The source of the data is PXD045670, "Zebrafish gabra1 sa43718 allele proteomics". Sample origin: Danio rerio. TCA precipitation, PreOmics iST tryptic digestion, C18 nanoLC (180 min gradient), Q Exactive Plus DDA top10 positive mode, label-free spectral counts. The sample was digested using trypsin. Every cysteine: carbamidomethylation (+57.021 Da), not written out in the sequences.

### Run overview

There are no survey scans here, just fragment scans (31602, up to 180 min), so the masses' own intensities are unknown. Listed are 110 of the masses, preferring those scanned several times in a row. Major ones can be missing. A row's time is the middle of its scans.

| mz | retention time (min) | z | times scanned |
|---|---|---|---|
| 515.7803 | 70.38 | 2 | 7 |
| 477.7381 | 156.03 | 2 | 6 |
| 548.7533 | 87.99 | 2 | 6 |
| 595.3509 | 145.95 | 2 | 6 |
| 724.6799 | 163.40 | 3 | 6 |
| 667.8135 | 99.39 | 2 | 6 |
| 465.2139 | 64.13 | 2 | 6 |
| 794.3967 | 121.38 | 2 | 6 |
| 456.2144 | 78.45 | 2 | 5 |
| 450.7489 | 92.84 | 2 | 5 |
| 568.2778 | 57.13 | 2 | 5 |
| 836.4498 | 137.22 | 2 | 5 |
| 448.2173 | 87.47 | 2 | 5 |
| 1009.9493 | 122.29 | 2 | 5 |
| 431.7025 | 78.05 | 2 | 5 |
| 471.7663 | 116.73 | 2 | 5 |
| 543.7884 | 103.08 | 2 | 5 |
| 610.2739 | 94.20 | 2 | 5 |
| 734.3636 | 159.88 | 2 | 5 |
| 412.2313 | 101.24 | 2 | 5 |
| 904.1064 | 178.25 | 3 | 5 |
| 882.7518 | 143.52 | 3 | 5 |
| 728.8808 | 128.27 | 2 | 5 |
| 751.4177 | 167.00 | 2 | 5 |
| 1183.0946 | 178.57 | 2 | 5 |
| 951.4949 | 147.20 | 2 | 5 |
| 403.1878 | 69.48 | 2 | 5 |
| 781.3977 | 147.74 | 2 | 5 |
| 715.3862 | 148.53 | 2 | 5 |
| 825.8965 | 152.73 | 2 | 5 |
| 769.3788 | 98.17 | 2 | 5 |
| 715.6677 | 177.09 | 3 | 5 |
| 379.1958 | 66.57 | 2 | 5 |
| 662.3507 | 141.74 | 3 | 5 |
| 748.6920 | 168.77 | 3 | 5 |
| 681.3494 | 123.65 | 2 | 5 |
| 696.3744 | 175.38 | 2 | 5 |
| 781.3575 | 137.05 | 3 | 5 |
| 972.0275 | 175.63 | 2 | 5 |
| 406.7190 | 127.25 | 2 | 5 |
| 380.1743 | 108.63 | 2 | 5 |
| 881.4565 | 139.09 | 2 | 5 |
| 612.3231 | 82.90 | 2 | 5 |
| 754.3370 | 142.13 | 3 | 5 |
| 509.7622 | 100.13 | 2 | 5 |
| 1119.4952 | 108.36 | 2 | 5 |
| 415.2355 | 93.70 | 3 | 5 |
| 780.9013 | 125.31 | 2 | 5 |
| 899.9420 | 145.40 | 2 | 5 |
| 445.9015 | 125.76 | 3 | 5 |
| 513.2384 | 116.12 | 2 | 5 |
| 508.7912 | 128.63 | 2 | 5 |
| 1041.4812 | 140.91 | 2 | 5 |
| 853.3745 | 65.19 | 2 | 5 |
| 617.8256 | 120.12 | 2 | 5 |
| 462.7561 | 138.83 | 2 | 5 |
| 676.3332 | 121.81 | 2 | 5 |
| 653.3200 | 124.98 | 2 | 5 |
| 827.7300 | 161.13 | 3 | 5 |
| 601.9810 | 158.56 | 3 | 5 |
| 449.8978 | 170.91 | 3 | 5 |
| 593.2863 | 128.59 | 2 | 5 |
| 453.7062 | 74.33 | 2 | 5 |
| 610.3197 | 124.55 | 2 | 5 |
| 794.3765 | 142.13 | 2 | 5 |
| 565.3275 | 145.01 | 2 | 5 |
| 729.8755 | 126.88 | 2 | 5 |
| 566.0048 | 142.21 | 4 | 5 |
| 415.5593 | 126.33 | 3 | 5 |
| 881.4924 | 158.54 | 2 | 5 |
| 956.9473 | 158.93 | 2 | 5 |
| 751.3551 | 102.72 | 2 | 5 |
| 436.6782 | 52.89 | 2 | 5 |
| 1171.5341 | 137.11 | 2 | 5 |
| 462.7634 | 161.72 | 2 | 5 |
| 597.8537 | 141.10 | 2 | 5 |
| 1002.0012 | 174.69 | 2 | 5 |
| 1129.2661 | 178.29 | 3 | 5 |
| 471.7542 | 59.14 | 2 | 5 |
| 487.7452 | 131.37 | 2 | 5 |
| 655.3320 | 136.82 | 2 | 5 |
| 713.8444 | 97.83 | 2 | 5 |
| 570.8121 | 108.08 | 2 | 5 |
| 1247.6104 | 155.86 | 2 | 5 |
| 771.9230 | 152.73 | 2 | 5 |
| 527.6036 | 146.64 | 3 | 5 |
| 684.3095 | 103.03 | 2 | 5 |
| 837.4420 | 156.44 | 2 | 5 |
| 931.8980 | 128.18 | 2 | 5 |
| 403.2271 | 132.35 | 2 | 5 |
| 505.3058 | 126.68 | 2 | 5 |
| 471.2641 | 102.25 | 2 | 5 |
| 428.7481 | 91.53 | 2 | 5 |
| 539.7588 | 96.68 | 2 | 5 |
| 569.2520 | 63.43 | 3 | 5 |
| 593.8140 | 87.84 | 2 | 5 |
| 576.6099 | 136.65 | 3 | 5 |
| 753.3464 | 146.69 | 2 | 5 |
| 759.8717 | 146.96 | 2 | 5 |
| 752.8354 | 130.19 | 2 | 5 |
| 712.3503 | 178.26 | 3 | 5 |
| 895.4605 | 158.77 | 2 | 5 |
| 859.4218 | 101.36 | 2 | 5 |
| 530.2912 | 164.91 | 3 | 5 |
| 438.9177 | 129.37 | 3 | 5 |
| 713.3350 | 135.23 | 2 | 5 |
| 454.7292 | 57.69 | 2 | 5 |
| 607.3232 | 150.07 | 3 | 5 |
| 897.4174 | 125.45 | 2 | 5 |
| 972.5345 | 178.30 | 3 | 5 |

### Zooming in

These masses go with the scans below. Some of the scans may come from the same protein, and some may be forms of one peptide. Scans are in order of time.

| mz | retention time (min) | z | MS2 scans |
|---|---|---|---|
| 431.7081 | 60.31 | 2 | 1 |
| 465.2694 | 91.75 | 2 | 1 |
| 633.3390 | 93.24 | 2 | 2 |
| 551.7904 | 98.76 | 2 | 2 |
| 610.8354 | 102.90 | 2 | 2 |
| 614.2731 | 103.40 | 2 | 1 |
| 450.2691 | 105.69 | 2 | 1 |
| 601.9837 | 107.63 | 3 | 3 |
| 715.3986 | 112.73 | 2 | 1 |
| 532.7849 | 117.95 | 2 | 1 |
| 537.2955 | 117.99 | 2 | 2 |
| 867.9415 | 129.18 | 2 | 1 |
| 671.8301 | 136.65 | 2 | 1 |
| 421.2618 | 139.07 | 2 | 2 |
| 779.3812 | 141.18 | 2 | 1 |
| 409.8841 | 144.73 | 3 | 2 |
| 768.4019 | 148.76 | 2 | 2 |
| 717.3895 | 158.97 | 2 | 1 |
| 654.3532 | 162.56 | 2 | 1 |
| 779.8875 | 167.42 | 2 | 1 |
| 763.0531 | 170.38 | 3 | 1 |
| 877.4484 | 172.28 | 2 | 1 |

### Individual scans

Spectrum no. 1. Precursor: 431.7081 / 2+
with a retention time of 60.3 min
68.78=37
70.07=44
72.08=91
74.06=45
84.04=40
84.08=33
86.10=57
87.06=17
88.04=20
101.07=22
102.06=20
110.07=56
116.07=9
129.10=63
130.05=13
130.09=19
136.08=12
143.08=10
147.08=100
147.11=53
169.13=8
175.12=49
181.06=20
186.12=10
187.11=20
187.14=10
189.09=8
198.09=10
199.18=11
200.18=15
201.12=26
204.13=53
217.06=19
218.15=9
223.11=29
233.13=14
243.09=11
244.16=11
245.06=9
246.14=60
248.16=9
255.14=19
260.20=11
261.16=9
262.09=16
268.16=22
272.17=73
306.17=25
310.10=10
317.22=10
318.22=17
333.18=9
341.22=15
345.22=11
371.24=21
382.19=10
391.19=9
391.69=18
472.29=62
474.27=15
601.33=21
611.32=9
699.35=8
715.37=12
Peak annotations: 175.12: y1 +R, 272.17: y2 +P, 371.24: y3 +V, 472.29: y4 +T, 601.33: y5 +E, 715.37: y6 +N, 262.09: b2 +M(+15.99)N, 255.14: y2-NH3, 198.09: b2-CH4SO, 245.06: b2-NH3, 70.07: imm P, 72.08: imm V, 74.06: imm T, 84.04: imm E-H2O, 87.06: imm N, 102.06: imm E
Possible peptides:
#1 M(+15.99)NETVPR - almost certain, 99%
From: Synapsin-1 (syn1, B0UXI4)

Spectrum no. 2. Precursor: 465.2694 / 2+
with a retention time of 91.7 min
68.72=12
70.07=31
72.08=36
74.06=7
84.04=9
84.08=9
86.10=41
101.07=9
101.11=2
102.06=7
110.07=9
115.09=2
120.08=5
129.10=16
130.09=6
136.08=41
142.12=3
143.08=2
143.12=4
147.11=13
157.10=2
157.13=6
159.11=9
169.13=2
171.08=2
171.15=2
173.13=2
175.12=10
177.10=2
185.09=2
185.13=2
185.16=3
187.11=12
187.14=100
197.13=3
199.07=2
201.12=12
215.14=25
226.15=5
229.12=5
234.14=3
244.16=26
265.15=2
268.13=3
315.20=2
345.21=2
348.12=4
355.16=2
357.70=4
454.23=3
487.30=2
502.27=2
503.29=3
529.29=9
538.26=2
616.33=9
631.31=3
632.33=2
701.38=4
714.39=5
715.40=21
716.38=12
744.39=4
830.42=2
Peak annotations: 147.11: y1 +K, 244.16: y2 +P, 345.21: y3 +T, 529.29: y5 +PS, 265.15: y5²⁺, 616.33: y6 +S, 715.40: y7 +V, 215.14: b2 +TI, 129.10: y1-H2O, 130.09: y1-NH3, 226.15: y2-H2O, 197.13: b2-H2O, 74.06: a1, 187.14: a2, 157.10: int SP-CO, 159.11: int VS-CO, 185.09: int SP, 187.11: int VS, 70.07: imm P, 72.08: imm V, 84.08: imm K-NH3, 86.10: imm L/I, 101.11: imm K
Possible peptides:
#1 TIVSPSTPK - about even, 55%
#2 TIVSIGDPK - about even, 40%
The fragments do not clearly separate these candidates.
From: Myelin basic protein (mbpb, F8W4C1), if the peptide is right

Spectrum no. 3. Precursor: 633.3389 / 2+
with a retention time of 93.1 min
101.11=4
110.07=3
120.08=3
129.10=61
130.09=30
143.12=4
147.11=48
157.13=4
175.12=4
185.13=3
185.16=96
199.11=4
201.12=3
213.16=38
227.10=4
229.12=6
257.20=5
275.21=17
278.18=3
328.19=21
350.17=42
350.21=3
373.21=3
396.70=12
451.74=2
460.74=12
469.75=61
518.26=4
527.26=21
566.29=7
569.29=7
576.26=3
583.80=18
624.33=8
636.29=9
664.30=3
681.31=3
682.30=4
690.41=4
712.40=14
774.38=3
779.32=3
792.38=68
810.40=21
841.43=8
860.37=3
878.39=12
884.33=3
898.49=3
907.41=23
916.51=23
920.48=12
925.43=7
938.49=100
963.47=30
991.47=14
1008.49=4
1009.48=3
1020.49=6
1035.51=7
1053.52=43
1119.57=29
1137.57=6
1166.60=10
Peak annotations: 147.11: y1 +K, 1137.57: y10, 569.29: y10²⁺, 518.26: b4, 963.47: b8, 1020.49: b9 +G, 1119.57: b10 +V, 129.10: y1-H2O, 130.09: y1-NH3, 101.11: a1, 624.33: prec-H2O²⁺
Possible peptides:
#1 KIM(+15.99)EMASRGVK - about even, 40%
#2 KIMEM(+15.99)ASRGVK - less likely, 5%
Too few site-determining ions to place the modification firmly.
From: 4-trimethylaminobutyraldehyde dehydrogenase B (aldh9a1b, Q802W2), if the peptide is right

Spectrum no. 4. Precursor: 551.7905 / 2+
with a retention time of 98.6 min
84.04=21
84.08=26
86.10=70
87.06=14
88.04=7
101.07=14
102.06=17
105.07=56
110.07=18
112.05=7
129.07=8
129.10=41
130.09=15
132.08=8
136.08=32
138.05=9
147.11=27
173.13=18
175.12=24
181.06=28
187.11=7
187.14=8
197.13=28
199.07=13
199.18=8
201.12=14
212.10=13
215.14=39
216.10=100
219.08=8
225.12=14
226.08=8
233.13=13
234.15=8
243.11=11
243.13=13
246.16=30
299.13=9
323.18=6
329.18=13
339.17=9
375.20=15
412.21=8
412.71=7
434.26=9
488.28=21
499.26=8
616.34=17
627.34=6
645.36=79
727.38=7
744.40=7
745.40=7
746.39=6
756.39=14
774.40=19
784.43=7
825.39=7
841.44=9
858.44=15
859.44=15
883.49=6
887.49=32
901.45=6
Peak annotations: 147.11: y1 +K, 234.15: y2 +S, 434.26: y4 +SL, 645.36: y6 +PN, 323.18: y6²⁺, 774.40: y7 +E, 887.49: y8 +L, 216.10: b2 +SQ, 329.18: b3 +L, 129.10: y1-H2O, 130.09: y1-NH3, 627.34: y6-H2O, 756.39: y7-H2O, 499.26: y9-H2O²⁺, 199.07: b2-NH3, 299.13: int PNS, 84.04: imm E-H2O, 84.08: imm K-NH3, 86.10: imm L/I, 87.06: imm N, 101.07: imm Q, 102.06: imm E
Possible peptides:
#1 SQLEPNSLSK - almost certain, 99%
From: Microsomal triglyceride transfer protein large subunit (mttp, A0A0R4IVV0)

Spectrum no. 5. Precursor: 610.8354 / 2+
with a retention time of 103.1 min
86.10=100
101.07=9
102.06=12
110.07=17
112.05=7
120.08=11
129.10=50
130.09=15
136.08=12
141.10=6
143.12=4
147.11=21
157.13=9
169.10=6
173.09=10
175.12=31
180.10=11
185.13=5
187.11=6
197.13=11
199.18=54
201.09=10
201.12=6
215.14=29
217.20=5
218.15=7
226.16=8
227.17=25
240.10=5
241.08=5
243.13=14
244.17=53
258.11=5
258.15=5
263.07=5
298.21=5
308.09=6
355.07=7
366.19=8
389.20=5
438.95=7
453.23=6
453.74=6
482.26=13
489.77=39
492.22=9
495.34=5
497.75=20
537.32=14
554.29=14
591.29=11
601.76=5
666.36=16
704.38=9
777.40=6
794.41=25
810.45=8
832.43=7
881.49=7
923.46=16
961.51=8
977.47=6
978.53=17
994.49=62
Peak annotations: 175.12: y1 +R, 537.32: y4 +SFK, 666.36: y5 +E, 794.41: y6 +Q, 923.46: y7 +E, 994.49: y8 +A, 497.75: y8²⁺, 554.29: y9²⁺ +L, 227.17: b2 +LL, 298.21: b3 +A, 777.40: y6-NH3, 389.20: y6-NH3²⁺, 453.23: y7-H2O²⁺, 977.47: y8-NH3, 199.18: a2, 157.13: int LA-CO, 173.09: int AE-CO, 185.13: int LA, 201.09: int AE, 240.10: int EQ-H2O, 258.11: int EQ, 86.10: imm L/I, 101.07: imm Q, 102.06: imm E, 120.08: imm F
Possible peptides:
#1 LLAEQESFKR - almost certain, 99%
From: Pre-mRNA-processing factor 39 (prpf39, Q1JPZ7)

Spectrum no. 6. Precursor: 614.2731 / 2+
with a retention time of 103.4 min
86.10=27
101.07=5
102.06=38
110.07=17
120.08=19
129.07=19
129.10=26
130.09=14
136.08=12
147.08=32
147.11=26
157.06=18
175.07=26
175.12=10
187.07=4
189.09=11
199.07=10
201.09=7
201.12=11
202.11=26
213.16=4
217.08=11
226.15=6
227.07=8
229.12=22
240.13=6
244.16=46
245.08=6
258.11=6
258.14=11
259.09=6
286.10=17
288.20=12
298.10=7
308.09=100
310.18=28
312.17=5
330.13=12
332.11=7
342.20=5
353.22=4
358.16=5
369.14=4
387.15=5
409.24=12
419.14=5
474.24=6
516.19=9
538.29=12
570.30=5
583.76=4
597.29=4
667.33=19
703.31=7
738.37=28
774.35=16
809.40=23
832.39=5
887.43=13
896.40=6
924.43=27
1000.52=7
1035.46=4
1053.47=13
Peak annotations: 147.11: y1 +K, 310.18: y2 +Y, 409.24: y3 +V, 538.29: y4 +E, 667.33: y5 +E, 738.37: y6 +A, 809.40: y7 +A, 924.43: y8 +D, 1053.47: y9 +E, 175.07: b2 +SS, 419.14: b4 +ED, 129.10: y1-H2O, 130.09: y1-NH3, 1035.46: y9-H2O, 157.06: b2-H2O, 286.10: b3-H2O, 147.08: a2, 258.11: int DAA, 330.13: int AEE, 332.11: int SED, 358.16: int EEV, 387.15: int EDAA, 102.06: imm E, 136.08: imm Y
Possible peptides:
#1 SSEDAAEEVYK - almost certain, 99%
From: Tubulin polymerization-promoting protein isoform X1 (tppp, A0AC58HI32)
Probable co-eluting peptide: VEIIANDQGNR [z=2] - 175.12: y1, 229.12: b2, 342.20: b3, 474.24: y4, 703.31: y6, 774.35: y7, 887.43: y8, 1000.52: y9

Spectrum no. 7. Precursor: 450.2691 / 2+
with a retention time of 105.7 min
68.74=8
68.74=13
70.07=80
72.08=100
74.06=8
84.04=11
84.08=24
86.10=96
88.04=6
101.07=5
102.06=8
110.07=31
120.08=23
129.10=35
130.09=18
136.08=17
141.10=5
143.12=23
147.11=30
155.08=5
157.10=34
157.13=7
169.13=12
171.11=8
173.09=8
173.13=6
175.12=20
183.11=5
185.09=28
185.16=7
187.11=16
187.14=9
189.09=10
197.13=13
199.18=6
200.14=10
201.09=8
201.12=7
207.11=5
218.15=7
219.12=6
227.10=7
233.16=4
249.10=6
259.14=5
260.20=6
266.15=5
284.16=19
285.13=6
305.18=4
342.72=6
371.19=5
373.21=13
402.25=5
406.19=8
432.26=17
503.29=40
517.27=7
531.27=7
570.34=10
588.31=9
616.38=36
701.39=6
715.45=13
Peak annotations: 175.12: y1 +R, 432.26: y4 +GVT, 503.29: y5 +A, 616.38: y6 +I, 715.45: y7 +V, 185.09: b2 +SP, 284.16: b3 +V, 259.14: y2-NH3, 266.15: b3-H2O, 157.10: a2, 169.13: int PV-CO, 173.13: int VT-CO, 183.11: int VT-H2O, 197.13: int PV, 201.12: int VT, 70.07: imm P, 72.08: imm V, 74.06: imm T, 86.10: imm L/I
Possible peptides:
#1 SPVIAGVTR - almost certain, 99%
From: Tubulin polymerization-promoting protein isoform X1 (tppp, A0AC58HI32)

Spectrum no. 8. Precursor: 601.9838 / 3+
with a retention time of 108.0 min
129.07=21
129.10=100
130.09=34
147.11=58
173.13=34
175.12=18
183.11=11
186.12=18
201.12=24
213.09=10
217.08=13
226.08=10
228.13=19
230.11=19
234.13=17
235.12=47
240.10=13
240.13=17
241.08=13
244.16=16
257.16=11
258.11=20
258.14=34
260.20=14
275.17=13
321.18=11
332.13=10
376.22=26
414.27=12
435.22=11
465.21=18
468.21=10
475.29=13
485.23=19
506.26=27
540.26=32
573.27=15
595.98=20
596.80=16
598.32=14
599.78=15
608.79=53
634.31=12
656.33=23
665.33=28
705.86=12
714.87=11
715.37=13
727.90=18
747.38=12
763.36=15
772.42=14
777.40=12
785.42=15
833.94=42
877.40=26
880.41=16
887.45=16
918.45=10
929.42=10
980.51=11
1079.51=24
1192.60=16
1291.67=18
Peak annotations: 147.11: y1 +K, 275.17: y2 +Q, 376.22: y3 +T, 475.29: y4 +V, 727.90: y13²⁺, 785.42: y14²⁺ +D, 833.94: y15²⁺ +P, 235.12: b2 +HP, 573.27: b10²⁺, 608.79: b11²⁺ +A, 665.33: b12²⁺ +I, 714.87: b13²⁺ +V, 129.10: y1-H2O, 130.09: y1-NH3, 257.16: y2-H2O, 258.14: y2-NH3, 332.13: b3-H2O, 599.78: b11-H2O²⁺, 656.33: b12-H2O²⁺, 705.86: b13-H2O²⁺, 595.98: prec-H2O³⁺, 715.37: b13²⁺+i
Possible peptides:
#1 HPDGLRPEDQAIVTQK - almost certain, 99%
From: Plasma retinol-binding protein II (rbp4, Q9PT95)

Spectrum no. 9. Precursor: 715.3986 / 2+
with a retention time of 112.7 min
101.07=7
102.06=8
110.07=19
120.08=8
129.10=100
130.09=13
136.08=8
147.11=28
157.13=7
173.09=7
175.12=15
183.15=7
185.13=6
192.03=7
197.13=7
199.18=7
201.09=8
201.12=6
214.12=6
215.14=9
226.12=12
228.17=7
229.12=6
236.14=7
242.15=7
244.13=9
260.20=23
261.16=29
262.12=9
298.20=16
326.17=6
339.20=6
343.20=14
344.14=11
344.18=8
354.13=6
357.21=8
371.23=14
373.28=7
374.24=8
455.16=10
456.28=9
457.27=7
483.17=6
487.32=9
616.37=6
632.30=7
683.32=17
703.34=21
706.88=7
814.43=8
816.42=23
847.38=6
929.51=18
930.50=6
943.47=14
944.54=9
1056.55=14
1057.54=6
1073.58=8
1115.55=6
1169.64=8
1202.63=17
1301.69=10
Peak annotations: 147.11: y1 +K, 261.16: y2 +N, 374.24: y3 +L, 487.32: y4 +L, 616.37: y5 +E, 944.54: y8 +TQV, 1073.58: y9 +E, 1202.63: y10 +E, 1301.69: y11 +V, 228.17: b2 +KV, 357.21: b3 +E, 814.43: b7, 943.47: b8 +E, 1056.55: b9 +L, 1169.64: b10 +L, 129.10: y1-H2O, 130.09: y1-NH3, 244.13: y2-NH3, 339.20: b3-H2O, 706.88: prec-NH3²⁺, 101.07: imm Q, 102.06: imm E
Possible peptides:
#1 KVEETQVELLNK - almost certain, 99%
From: Caveolae-associated protein 4b (cavin4b, Q5PQY9)

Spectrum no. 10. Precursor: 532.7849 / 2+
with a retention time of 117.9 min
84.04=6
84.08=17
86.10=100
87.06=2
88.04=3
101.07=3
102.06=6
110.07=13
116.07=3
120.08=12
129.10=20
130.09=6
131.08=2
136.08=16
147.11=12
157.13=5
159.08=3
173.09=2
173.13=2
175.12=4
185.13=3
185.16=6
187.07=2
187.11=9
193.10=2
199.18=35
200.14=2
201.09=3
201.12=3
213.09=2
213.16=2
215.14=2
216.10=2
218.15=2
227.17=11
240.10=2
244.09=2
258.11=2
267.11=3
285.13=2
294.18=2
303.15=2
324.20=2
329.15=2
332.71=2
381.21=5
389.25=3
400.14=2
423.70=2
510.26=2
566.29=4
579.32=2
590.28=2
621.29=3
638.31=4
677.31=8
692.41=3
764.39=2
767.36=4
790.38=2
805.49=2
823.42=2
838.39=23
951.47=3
Relative to scan 5, this peptide measures about 156.10 Da lighter. The peaks in common include that scan's b2. Moved by the same mass: that scan's y4 to 381.21 (y3 here), y5 to 510.26 (y4 here), y6 to 638.31 (y5 here), y7 to 767.36 (y6 here), y8 to 838.39 (y7 here).
Peak annotations: 147.11: y1 +K, 294.18: y2 +F, 381.21: y3 +S, 510.26: y4 +E, 638.31: y5 +Q, 767.36: y6 +E, 838.39: y7 +A, 951.47: y8 +L, 227.17: b2 +LL, 129.10: y1-H2O, 130.09: y1-NH3, 621.29: y5-NH3, 199.18: a2, 157.13: int LA-CO, 173.09: int AE-CO, 185.13: int LA, 201.09: int AE, 240.10: int EQ-H2O, 258.11: int EQ, 329.15: int AEQ, 84.04: imm E-H2O, 84.08: imm K-NH3, 86.10: imm L/I, 101.07: imm Q, 102.06: imm E, 120.08: imm F
Possible peptides:
#1 LLAEQESFK - almost certain, 99%
From: Pre-mRNA-processing factor 39 (prpf39, Q1JPZ7)

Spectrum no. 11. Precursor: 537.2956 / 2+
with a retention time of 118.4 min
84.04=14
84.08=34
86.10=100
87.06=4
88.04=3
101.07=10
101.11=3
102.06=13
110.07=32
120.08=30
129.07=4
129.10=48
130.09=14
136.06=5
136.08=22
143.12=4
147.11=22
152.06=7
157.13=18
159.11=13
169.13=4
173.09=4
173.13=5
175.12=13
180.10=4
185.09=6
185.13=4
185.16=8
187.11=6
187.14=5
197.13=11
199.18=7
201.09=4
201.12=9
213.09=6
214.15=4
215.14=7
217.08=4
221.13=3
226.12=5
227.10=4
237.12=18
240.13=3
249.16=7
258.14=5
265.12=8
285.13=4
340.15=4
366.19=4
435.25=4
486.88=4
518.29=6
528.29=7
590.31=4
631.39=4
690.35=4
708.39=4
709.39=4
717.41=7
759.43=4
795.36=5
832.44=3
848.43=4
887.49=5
Peak annotations: 147.11: y1 +K, 832.44: y7, 129.10: y1-H2O, 130.09: y1-NH3, 201.12: y2-NH3, 101.07: a1, 214.15: a2, 528.29: prec-H2O²⁺, 84.04: imm E-H2O, 84.08: imm K-NH3, 86.10: imm L/I, 101.11: imm K, 102.06: imm E
Possible peptides:
#1 QIEEEVKAK - about even, 40%
#2 QLELENTVK - less likely, 20%
#3 QLDEEIKAK - less likely, 10%
The fragments do not clearly separate these candidates.

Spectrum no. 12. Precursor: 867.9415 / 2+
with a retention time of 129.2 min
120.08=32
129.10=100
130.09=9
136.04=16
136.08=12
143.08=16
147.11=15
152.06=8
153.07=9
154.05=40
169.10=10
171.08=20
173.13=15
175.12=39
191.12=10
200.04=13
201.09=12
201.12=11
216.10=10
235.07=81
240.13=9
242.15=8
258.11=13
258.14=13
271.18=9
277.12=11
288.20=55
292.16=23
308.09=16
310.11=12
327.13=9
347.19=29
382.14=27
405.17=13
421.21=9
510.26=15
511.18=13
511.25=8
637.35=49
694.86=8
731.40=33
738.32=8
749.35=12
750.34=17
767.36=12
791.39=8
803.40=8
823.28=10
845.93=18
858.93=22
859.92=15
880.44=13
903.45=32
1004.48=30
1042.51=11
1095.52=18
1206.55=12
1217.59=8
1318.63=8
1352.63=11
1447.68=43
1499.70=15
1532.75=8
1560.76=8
Peak annotations: 175.12: y1 +R, 288.20: y2 +L, 731.40: y6, 240.13: b2 +(-17.03)-QK, 903.45: b8, 1004.48: b9 +T, 1447.68: b13, 1560.76: b14 +L, 271.18: y2-NH3, 858.93: prec-H2O²⁺, 242.15: int GLA, 136.08: imm Y
Possible peptides:
#1 (-17.03)-QKCYGLAVTSLDQLR - about even, 40%
From: DNAation factor subunit alpha (dffa, Q6DHM1), if the peptide is right

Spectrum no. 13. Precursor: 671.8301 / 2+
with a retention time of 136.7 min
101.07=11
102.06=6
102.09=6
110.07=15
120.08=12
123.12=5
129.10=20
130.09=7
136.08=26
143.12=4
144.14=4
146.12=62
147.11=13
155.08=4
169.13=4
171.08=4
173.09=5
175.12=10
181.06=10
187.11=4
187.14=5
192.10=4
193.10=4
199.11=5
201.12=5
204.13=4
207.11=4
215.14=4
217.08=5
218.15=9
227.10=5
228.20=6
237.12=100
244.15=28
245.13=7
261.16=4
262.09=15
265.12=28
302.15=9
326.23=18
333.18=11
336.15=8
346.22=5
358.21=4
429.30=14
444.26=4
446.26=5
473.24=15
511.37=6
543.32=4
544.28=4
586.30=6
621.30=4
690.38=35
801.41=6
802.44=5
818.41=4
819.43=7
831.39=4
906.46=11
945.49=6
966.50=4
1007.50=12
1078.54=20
Peak annotations: 147.11: y1 +K, 218.15: y2 +A, 333.18: y3 +D, 446.26: y4 +I, 690.38: y6 +PF, 819.43: y7 +E, 906.46: y8 +S, 1007.50: y9 +T, 1078.54: y10 +A, 621.30: y11²⁺ +Y, 265.12: b2 +TY, 336.15: b3 +A, 129.10: y1-H2O, 130.09: y1-NH3, 201.12: y2-NH3, 801.41: y7-H2O, 237.12: a2, 155.08: int AT-H2O, 173.09: int AT, 199.11: int EP-CO, 217.08: int SE, 227.10: int EP, 245.13: int PF, 358.21: int PFI, 473.24: int PFID, 544.28: int PFIDA, 102.06: imm E, 120.08: imm F, 136.08: imm Y
Possible peptides:
#1 TYATSEPFIDAK - almost certain, 99%
From: Synapsin-1 (syn1, B0UXI4)

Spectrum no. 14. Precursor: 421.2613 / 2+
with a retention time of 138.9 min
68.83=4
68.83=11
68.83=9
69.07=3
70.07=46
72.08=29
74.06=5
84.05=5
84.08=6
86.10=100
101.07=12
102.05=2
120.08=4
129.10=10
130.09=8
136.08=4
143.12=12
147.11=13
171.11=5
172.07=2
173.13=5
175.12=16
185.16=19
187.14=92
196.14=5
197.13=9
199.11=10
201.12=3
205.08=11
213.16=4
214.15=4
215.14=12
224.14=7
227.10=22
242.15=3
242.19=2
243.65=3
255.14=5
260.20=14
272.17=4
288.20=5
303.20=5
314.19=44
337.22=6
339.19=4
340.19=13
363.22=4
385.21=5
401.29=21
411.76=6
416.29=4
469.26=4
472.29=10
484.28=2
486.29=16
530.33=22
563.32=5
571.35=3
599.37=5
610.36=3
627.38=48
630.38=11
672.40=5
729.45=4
Peak annotations: 175.12: y1 +R, 288.20: y2 +I, 401.29: y3 +L, 530.33: y4 +E, 627.38: y5 +P, 314.19: y5²⁺, 215.14: b2 +TL, 610.36: y5-NH3, 197.13: b2-H2O, 74.06: a1, 187.14: a2, 199.11: int PE-CO, 227.10: int PE, 340.19: int LPE, 70.07: imm P, 84.05: imm E-H2O, 86.10: imm L/I, 102.05: imm E
Possible peptides:
#1 TLPELIR - highly likely, 95%
From: Uncharacterized protein ces2b (ces2b, A0A8M9PZ17)

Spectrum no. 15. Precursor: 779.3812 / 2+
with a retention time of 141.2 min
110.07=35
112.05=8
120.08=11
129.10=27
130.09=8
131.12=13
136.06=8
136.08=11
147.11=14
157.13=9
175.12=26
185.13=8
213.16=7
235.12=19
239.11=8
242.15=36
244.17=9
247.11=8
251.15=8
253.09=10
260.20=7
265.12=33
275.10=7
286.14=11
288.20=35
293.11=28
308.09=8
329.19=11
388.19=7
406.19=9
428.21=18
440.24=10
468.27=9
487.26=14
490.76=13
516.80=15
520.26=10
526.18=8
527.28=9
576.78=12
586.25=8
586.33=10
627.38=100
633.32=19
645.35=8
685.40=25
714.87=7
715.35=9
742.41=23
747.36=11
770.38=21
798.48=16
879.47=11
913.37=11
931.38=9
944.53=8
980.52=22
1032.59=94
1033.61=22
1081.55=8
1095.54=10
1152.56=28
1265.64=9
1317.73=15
Peak annotations: 175.12: y1 +R, 288.20: y2 +I, 627.38: y5 +PIE, 742.41: y6 +D, 879.47: y7 +H, 440.24: y7²⁺, 980.52: y8 +T, 490.76: y8²⁺, 1095.54: y9 +D, 1152.56: y10 +G, 576.78: y10²⁺, 1265.64: y11 +L, 633.32: y11²⁺, 293.11: b2 +EY, 406.19: b3 +L, 931.38: b8, 275.10: b2-H2O, 388.19: b3-H2O, 913.37: b8-H2O, 265.12: a2, 770.38: prec-H2O²⁺, 239.11: int TH, 253.09: int HD, 286.14: int LGD, 110.07: imm H, 136.08: imm Y
Possible peptides:
#1 EYLGDTHDPIEIR - almost certain, 99%
From: Uncharacterized protein ces2b (ces2b, A0A8M9PZ17)
Probable co-eluting peptide: LQADVPHIVVGTPGR [z=2] - 242.15: b2, 487.26: y5, 527.28: b5, 586.33: y6, 685.40: y7, 1032.59: y10, 1317.73: y13

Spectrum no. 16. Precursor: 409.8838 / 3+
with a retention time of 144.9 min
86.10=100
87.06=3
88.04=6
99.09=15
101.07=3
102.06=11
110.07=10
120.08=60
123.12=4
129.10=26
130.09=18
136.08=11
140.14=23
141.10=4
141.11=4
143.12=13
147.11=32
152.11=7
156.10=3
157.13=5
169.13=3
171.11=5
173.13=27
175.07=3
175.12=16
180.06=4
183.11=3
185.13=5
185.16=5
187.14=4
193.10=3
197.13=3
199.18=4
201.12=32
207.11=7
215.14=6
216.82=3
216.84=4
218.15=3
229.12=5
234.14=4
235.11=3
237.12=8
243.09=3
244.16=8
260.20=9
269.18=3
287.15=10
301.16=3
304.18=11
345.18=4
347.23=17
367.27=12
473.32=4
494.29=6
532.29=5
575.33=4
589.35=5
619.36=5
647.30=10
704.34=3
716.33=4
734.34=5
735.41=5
Peak annotations: 147.11: y1 +K, 260.20: y2 +L, 347.23: y3 +S, 494.29: y4 +F, 304.18: b2 +FR, 532.29: b4 +VE, 734.34: b6 +DS, 129.10: y1-H2O, 130.09: y1-NH3, 287.15: b2-NH3, 716.33: b6-H2O, 173.13: int SL-CO, 183.11: int SL-H2O, 201.12: int SL, 207.11: int SF-CO, 229.12: int VE, 235.11: int SF, 86.10: imm L/I, 88.04: imm D, 102.06: imm E, 120.08: imm F
Possible peptides:
#1 FRVEDSFSLK - almost certain, 99%
From: Antithrombin-III (serpinc1, Q8AYE3)

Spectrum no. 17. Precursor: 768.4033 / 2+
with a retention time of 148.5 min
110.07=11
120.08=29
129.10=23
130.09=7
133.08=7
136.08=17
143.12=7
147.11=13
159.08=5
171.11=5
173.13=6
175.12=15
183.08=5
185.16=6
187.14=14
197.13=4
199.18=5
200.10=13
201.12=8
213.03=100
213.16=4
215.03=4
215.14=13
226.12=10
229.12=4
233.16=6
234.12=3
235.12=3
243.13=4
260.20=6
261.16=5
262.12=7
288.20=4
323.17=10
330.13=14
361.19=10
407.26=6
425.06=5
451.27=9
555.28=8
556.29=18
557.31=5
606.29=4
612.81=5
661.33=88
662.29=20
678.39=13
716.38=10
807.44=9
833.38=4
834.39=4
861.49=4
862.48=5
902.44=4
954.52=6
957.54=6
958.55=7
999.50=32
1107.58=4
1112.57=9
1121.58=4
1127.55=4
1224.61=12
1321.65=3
Peak annotations: 175.12: y1 +R, 716.38: y6, 902.44: y8 +AD, 999.50: y9 +P, 1127.55: y10 +Q, 1224.61: y11 +P, 612.81: y11²⁺, 1321.65: y12 +P, 661.33: y12²⁺, 215.14: b2 +LT, 555.28: y10-H2O²⁺, 197.13: b2-H2O, 187.14: a2, 323.17: int PPQ, 606.29: int PPQPAD
Possible peptides:
#1 LTPPQPADAWQGVR - almost certain, 99%
From: Uncharacterized protein ces2b (ces2b, A0A8M9PZ17)

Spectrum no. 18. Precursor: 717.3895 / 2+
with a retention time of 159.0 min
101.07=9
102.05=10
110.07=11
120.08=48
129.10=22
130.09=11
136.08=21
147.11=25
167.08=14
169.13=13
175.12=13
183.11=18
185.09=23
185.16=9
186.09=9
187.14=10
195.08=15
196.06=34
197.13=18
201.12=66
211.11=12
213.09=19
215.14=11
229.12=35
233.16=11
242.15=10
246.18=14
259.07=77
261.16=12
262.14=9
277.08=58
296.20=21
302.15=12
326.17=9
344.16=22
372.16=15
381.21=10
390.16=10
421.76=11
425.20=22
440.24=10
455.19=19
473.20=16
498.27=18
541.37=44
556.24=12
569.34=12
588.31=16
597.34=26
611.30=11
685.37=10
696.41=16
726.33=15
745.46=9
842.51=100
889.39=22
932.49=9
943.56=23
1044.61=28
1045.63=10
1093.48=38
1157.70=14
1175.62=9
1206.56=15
Peak annotations: 147.11: y1 +K, 246.18: y2 +V, 541.37: y5 +PVV, 745.46: y7 +GF, 842.51: y8 +P, 421.76: y8²⁺, 943.56: y9 +T, 1044.61: y10 +T, 1157.70: y11 +I, 277.08: b2 +EM(+15.99), 390.16: b3 +I, 129.10: y1-H2O, 130.09: y1-NH3, 213.09: b2-CH4SO, 259.07: b2-H2O, 326.17: b3-CH4SO, 372.16: b3-H2O, 473.20: b4-H2O, 102.05: a1, 296.20: int PVV, 302.15: int PGF, 498.27: int PGFPV, 597.34: int PGFPVV, 120.08: imm F
Possible peptides:
#1 EM(+15.99)ITTPGFPVVVK - almost certain, 99%
From: Synapsin-1 (syn1, B0UXI4)
Probable co-eluting peptide: EVIGFYDSVYDK [z=2] - 229.12: b2, 262.14: y2, 425.20: y3, 611.30: y5, 726.33: y6, 889.39: y7, 1093.48: y9, 1206.56: y10

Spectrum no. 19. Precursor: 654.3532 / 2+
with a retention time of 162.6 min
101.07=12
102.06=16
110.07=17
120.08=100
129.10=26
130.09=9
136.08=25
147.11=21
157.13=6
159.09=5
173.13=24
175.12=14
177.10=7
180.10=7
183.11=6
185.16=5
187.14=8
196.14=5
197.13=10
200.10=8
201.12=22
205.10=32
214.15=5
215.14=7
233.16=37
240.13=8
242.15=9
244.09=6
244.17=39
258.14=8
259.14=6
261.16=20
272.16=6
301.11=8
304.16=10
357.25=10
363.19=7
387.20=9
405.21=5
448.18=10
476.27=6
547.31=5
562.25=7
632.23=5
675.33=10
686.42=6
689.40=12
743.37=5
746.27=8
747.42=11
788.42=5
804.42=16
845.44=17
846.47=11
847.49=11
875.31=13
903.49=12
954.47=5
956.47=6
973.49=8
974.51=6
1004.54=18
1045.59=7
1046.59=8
Peak annotations: 147.11: y1 +K, 244.17: y2 +P, 357.25: y3 +L, 689.40: y6 +GQF, 804.42: y7 +D, 903.49: y8 +V, 1004.54: y9 +T, 205.10: b2 +FG, 304.16: b3 +V, 405.21: b4 +T, 129.10: y1-H2O, 130.09: y1-NH3, 387.20: b4-H2O, 177.10: a2, 240.13: int GVT-H2O, 258.14: int GVT, 301.11: int DGQ, 448.18: int DGQF, 101.07: imm Q, 120.08: imm F
Possible peptides:
#1 FGVTVDGQFLPK - almost certain, 99%
From: Uncharacterized protein ces2b (ces2b, A0A8M9PZ17)
Probable co-eluting peptide: FLAQVSLALSEK [z=2] - 261.16: b2, 363.19: y3, 476.27: y4, 547.31: y5, 747.42: y7, 1045.59: y10

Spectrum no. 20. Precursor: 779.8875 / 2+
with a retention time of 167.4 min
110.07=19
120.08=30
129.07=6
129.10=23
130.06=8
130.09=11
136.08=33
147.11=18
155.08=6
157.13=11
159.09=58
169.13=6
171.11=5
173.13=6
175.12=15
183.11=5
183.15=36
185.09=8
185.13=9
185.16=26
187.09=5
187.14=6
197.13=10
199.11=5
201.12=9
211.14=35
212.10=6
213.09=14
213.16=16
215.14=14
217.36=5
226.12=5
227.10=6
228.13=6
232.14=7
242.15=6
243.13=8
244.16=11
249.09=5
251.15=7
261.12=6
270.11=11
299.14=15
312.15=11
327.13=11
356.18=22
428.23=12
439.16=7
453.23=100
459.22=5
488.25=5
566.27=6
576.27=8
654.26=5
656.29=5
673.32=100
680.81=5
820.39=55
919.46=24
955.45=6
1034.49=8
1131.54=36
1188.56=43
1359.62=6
Peak annotations: 175.12: y1 +R, 232.14: y2 +G, 576.27: y6, 673.32: y7 +P, 820.39: y8 +F, 919.46: y9 +V, 1034.49: y10 +D, 1131.54: y11 +P, 566.27: y11²⁺, 1188.56: y12 +G, 185.13: b2 +LA, 428.23: b4 +WG, 656.29: y7-NH3, 157.13: a2, 155.08: int GP, 185.09: int PD-CO, 212.10: int PGG, 213.09: int PD, 270.11: int GPD, 312.15: int PDV, 459.22: int PDVF, 120.08: imm F, 159.09: imm W
Possible peptides:
#1 LAWGPDVFPGGTEGR - almost certain, 99%
From: Proline-rich coiled-coil 2A (prrc2a, A0A2R8PXX5)

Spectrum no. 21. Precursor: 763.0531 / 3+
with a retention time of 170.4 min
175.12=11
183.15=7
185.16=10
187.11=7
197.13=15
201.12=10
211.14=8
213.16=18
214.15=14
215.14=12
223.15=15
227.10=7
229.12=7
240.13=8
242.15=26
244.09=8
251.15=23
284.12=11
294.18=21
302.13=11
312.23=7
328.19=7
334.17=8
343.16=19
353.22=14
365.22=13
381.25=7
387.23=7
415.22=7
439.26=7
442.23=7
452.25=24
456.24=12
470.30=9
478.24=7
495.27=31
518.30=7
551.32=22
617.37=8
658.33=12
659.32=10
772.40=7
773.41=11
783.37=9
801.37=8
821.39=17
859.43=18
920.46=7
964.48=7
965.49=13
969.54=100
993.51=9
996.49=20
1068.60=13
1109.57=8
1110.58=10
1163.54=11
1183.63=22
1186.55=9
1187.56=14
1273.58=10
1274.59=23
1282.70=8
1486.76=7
Peak annotations: 495.27: y4, 658.33: y5 +Y, 821.39: y6 +Y, 920.46: y7 +V, 1163.54: y9 +DQ, 1486.76: y12 +PLI, 242.15: b2 +QL, 801.37: b7, 478.24: y4-NH3, 783.37: b7-H2O, 993.51: b9-H2O, 214.15: a2
Possible peptides:
#1 QLGPEEFPLIDQVYYPNHK - highly likely, 90%
From: Synapsin-1 (syn1, B0UXI4)
Probable co-eluting peptide: VSDILHSIFSSYR [z=2] - 175.12: y1, 187.11: b2, 302.13: b3, 415.22: b4, 659.32: y5, 772.40: y6, 859.43: y7, 996.49: y8, 1109.57: y9

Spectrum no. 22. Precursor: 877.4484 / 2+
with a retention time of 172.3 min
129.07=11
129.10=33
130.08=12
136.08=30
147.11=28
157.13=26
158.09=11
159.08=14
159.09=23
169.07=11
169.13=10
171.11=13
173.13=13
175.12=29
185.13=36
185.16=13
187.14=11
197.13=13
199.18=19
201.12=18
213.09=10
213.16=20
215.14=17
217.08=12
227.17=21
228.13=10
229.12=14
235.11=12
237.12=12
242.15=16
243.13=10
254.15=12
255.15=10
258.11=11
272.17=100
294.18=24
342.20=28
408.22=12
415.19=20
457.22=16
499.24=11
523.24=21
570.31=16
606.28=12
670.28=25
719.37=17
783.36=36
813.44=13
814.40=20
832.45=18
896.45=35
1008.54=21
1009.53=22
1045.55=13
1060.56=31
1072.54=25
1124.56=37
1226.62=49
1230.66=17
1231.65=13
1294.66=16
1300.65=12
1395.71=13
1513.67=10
Peak annotations: 147.11: y1 +K, 294.18: y2 +F, 408.22: y3 +N, 523.24: y4 +D, 670.28: y5 +M(+15.99), 783.36: y6 +L, 896.45: y7 +L, 1009.53: y8 +I, 1124.56: y9 +D, 1294.66: y11 +GI, 1395.71: y12 +T, 185.13: b2 +IA, 1231.65: b12, 129.10: y1-H2O, 130.08: y1-NH3, 606.28: y5-CH4SO, 719.37: y6-CH4SO, 832.45: y7-CH4SO, 1060.56: y9-CH4SO, 1230.66: y11-CH4SO, 254.15: b3-H2O, 499.24: b6-H2O, 157.13: a2, 342.20: int IDI
Possible peptides:
#1 IASSTGIDILLM(+15.99)DNFK - highly likely, 90%
From: Calcium uniporter protein, mitochondrial (mcu, Q08BI9)

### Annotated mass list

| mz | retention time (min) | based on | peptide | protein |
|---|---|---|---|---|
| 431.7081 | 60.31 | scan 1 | M(+15.99)NETVPR | syn1 |
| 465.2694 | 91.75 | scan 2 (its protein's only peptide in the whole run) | TIVSPSTPK (uncertain) | mbpb, if the peptide is right (rests on one peptide) |
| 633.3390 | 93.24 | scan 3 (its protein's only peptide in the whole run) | KIM(+15.99)EMASRGVK (only a guess) | aldh9a1b, if the peptide is right (rests on one peptide) |
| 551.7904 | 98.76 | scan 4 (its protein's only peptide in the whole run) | SQLEPNSLSK | mttp (rests on one peptide) |
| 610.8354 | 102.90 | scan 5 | LLAEQESFKR | prpf39 |
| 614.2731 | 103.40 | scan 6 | SSEDAAEEVYK | tppp |
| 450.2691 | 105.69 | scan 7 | SPVIAGVTR | tppp |
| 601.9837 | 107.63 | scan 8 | HPDGLRPEDQAIVTQK | rbp4 |
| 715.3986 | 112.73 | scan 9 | KVEETQVELLNK | cavin4b |
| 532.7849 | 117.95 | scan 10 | LLAEQESFK | prpf39 |
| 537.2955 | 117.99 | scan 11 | QIEEEVKAK (only a guess) | - |
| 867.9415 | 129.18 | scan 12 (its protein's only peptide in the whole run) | (-17.03)-QKCYGLAVTSLDQLR (only a guess) | dffa, if the peptide is right (rests on one peptide) |
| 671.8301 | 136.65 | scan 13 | TYATSEPFIDAK | syn1 |
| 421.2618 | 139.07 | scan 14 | TLPELIR | ces2b |
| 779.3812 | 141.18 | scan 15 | EYLGDTHDPIEIR | ces2b |
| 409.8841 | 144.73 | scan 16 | FRVEDSFSLK | serpinc1 |
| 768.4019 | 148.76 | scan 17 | LTPPQPADAWQGVR | ces2b |
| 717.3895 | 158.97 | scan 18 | EM(+15.99)ITTPGFPVVVK | syn1 |
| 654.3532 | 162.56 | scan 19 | FGVTVDGQFLPK | ces2b |
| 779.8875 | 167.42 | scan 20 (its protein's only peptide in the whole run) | LAWGPDVFPGGTEGR | prrc2a (rests on one peptide) |
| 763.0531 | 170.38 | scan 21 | QLGPEEFPLIDQVYYPNHK | syn1 |
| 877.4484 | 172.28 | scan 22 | IASSTGIDILLM(+15.99)DNFK | mcu |

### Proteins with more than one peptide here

- Scans 1, 13, 18 and 21: 4 peptides of Synapsin-1 (syn1, B0UXI4). These scans cover residues 216-247, 278-289 and 392-398 of its 670 residues.
- Scans 5 and 10: 2 peptides of Pre-mRNA-processing factor 39 (prpf39, Q1JPZ7). These scans cover residues 672-681 of its 752 residues.
- Scans 6 and 7: 2 peptides of Tubulin polymerization-promoting protein isoform X1 (tppp, A0AC58HI32). These scans cover residues 176-186 and 192-200 of its 267 residues.
- Scans 14, 15, 17 and 19: 4 peptides of Uncharacterized protein ces2b (ces2b, A0A8M9PZ17). These scans cover residues 596-609, 834-845, 1442-1454 and 1596-1602 of its 1611 residues.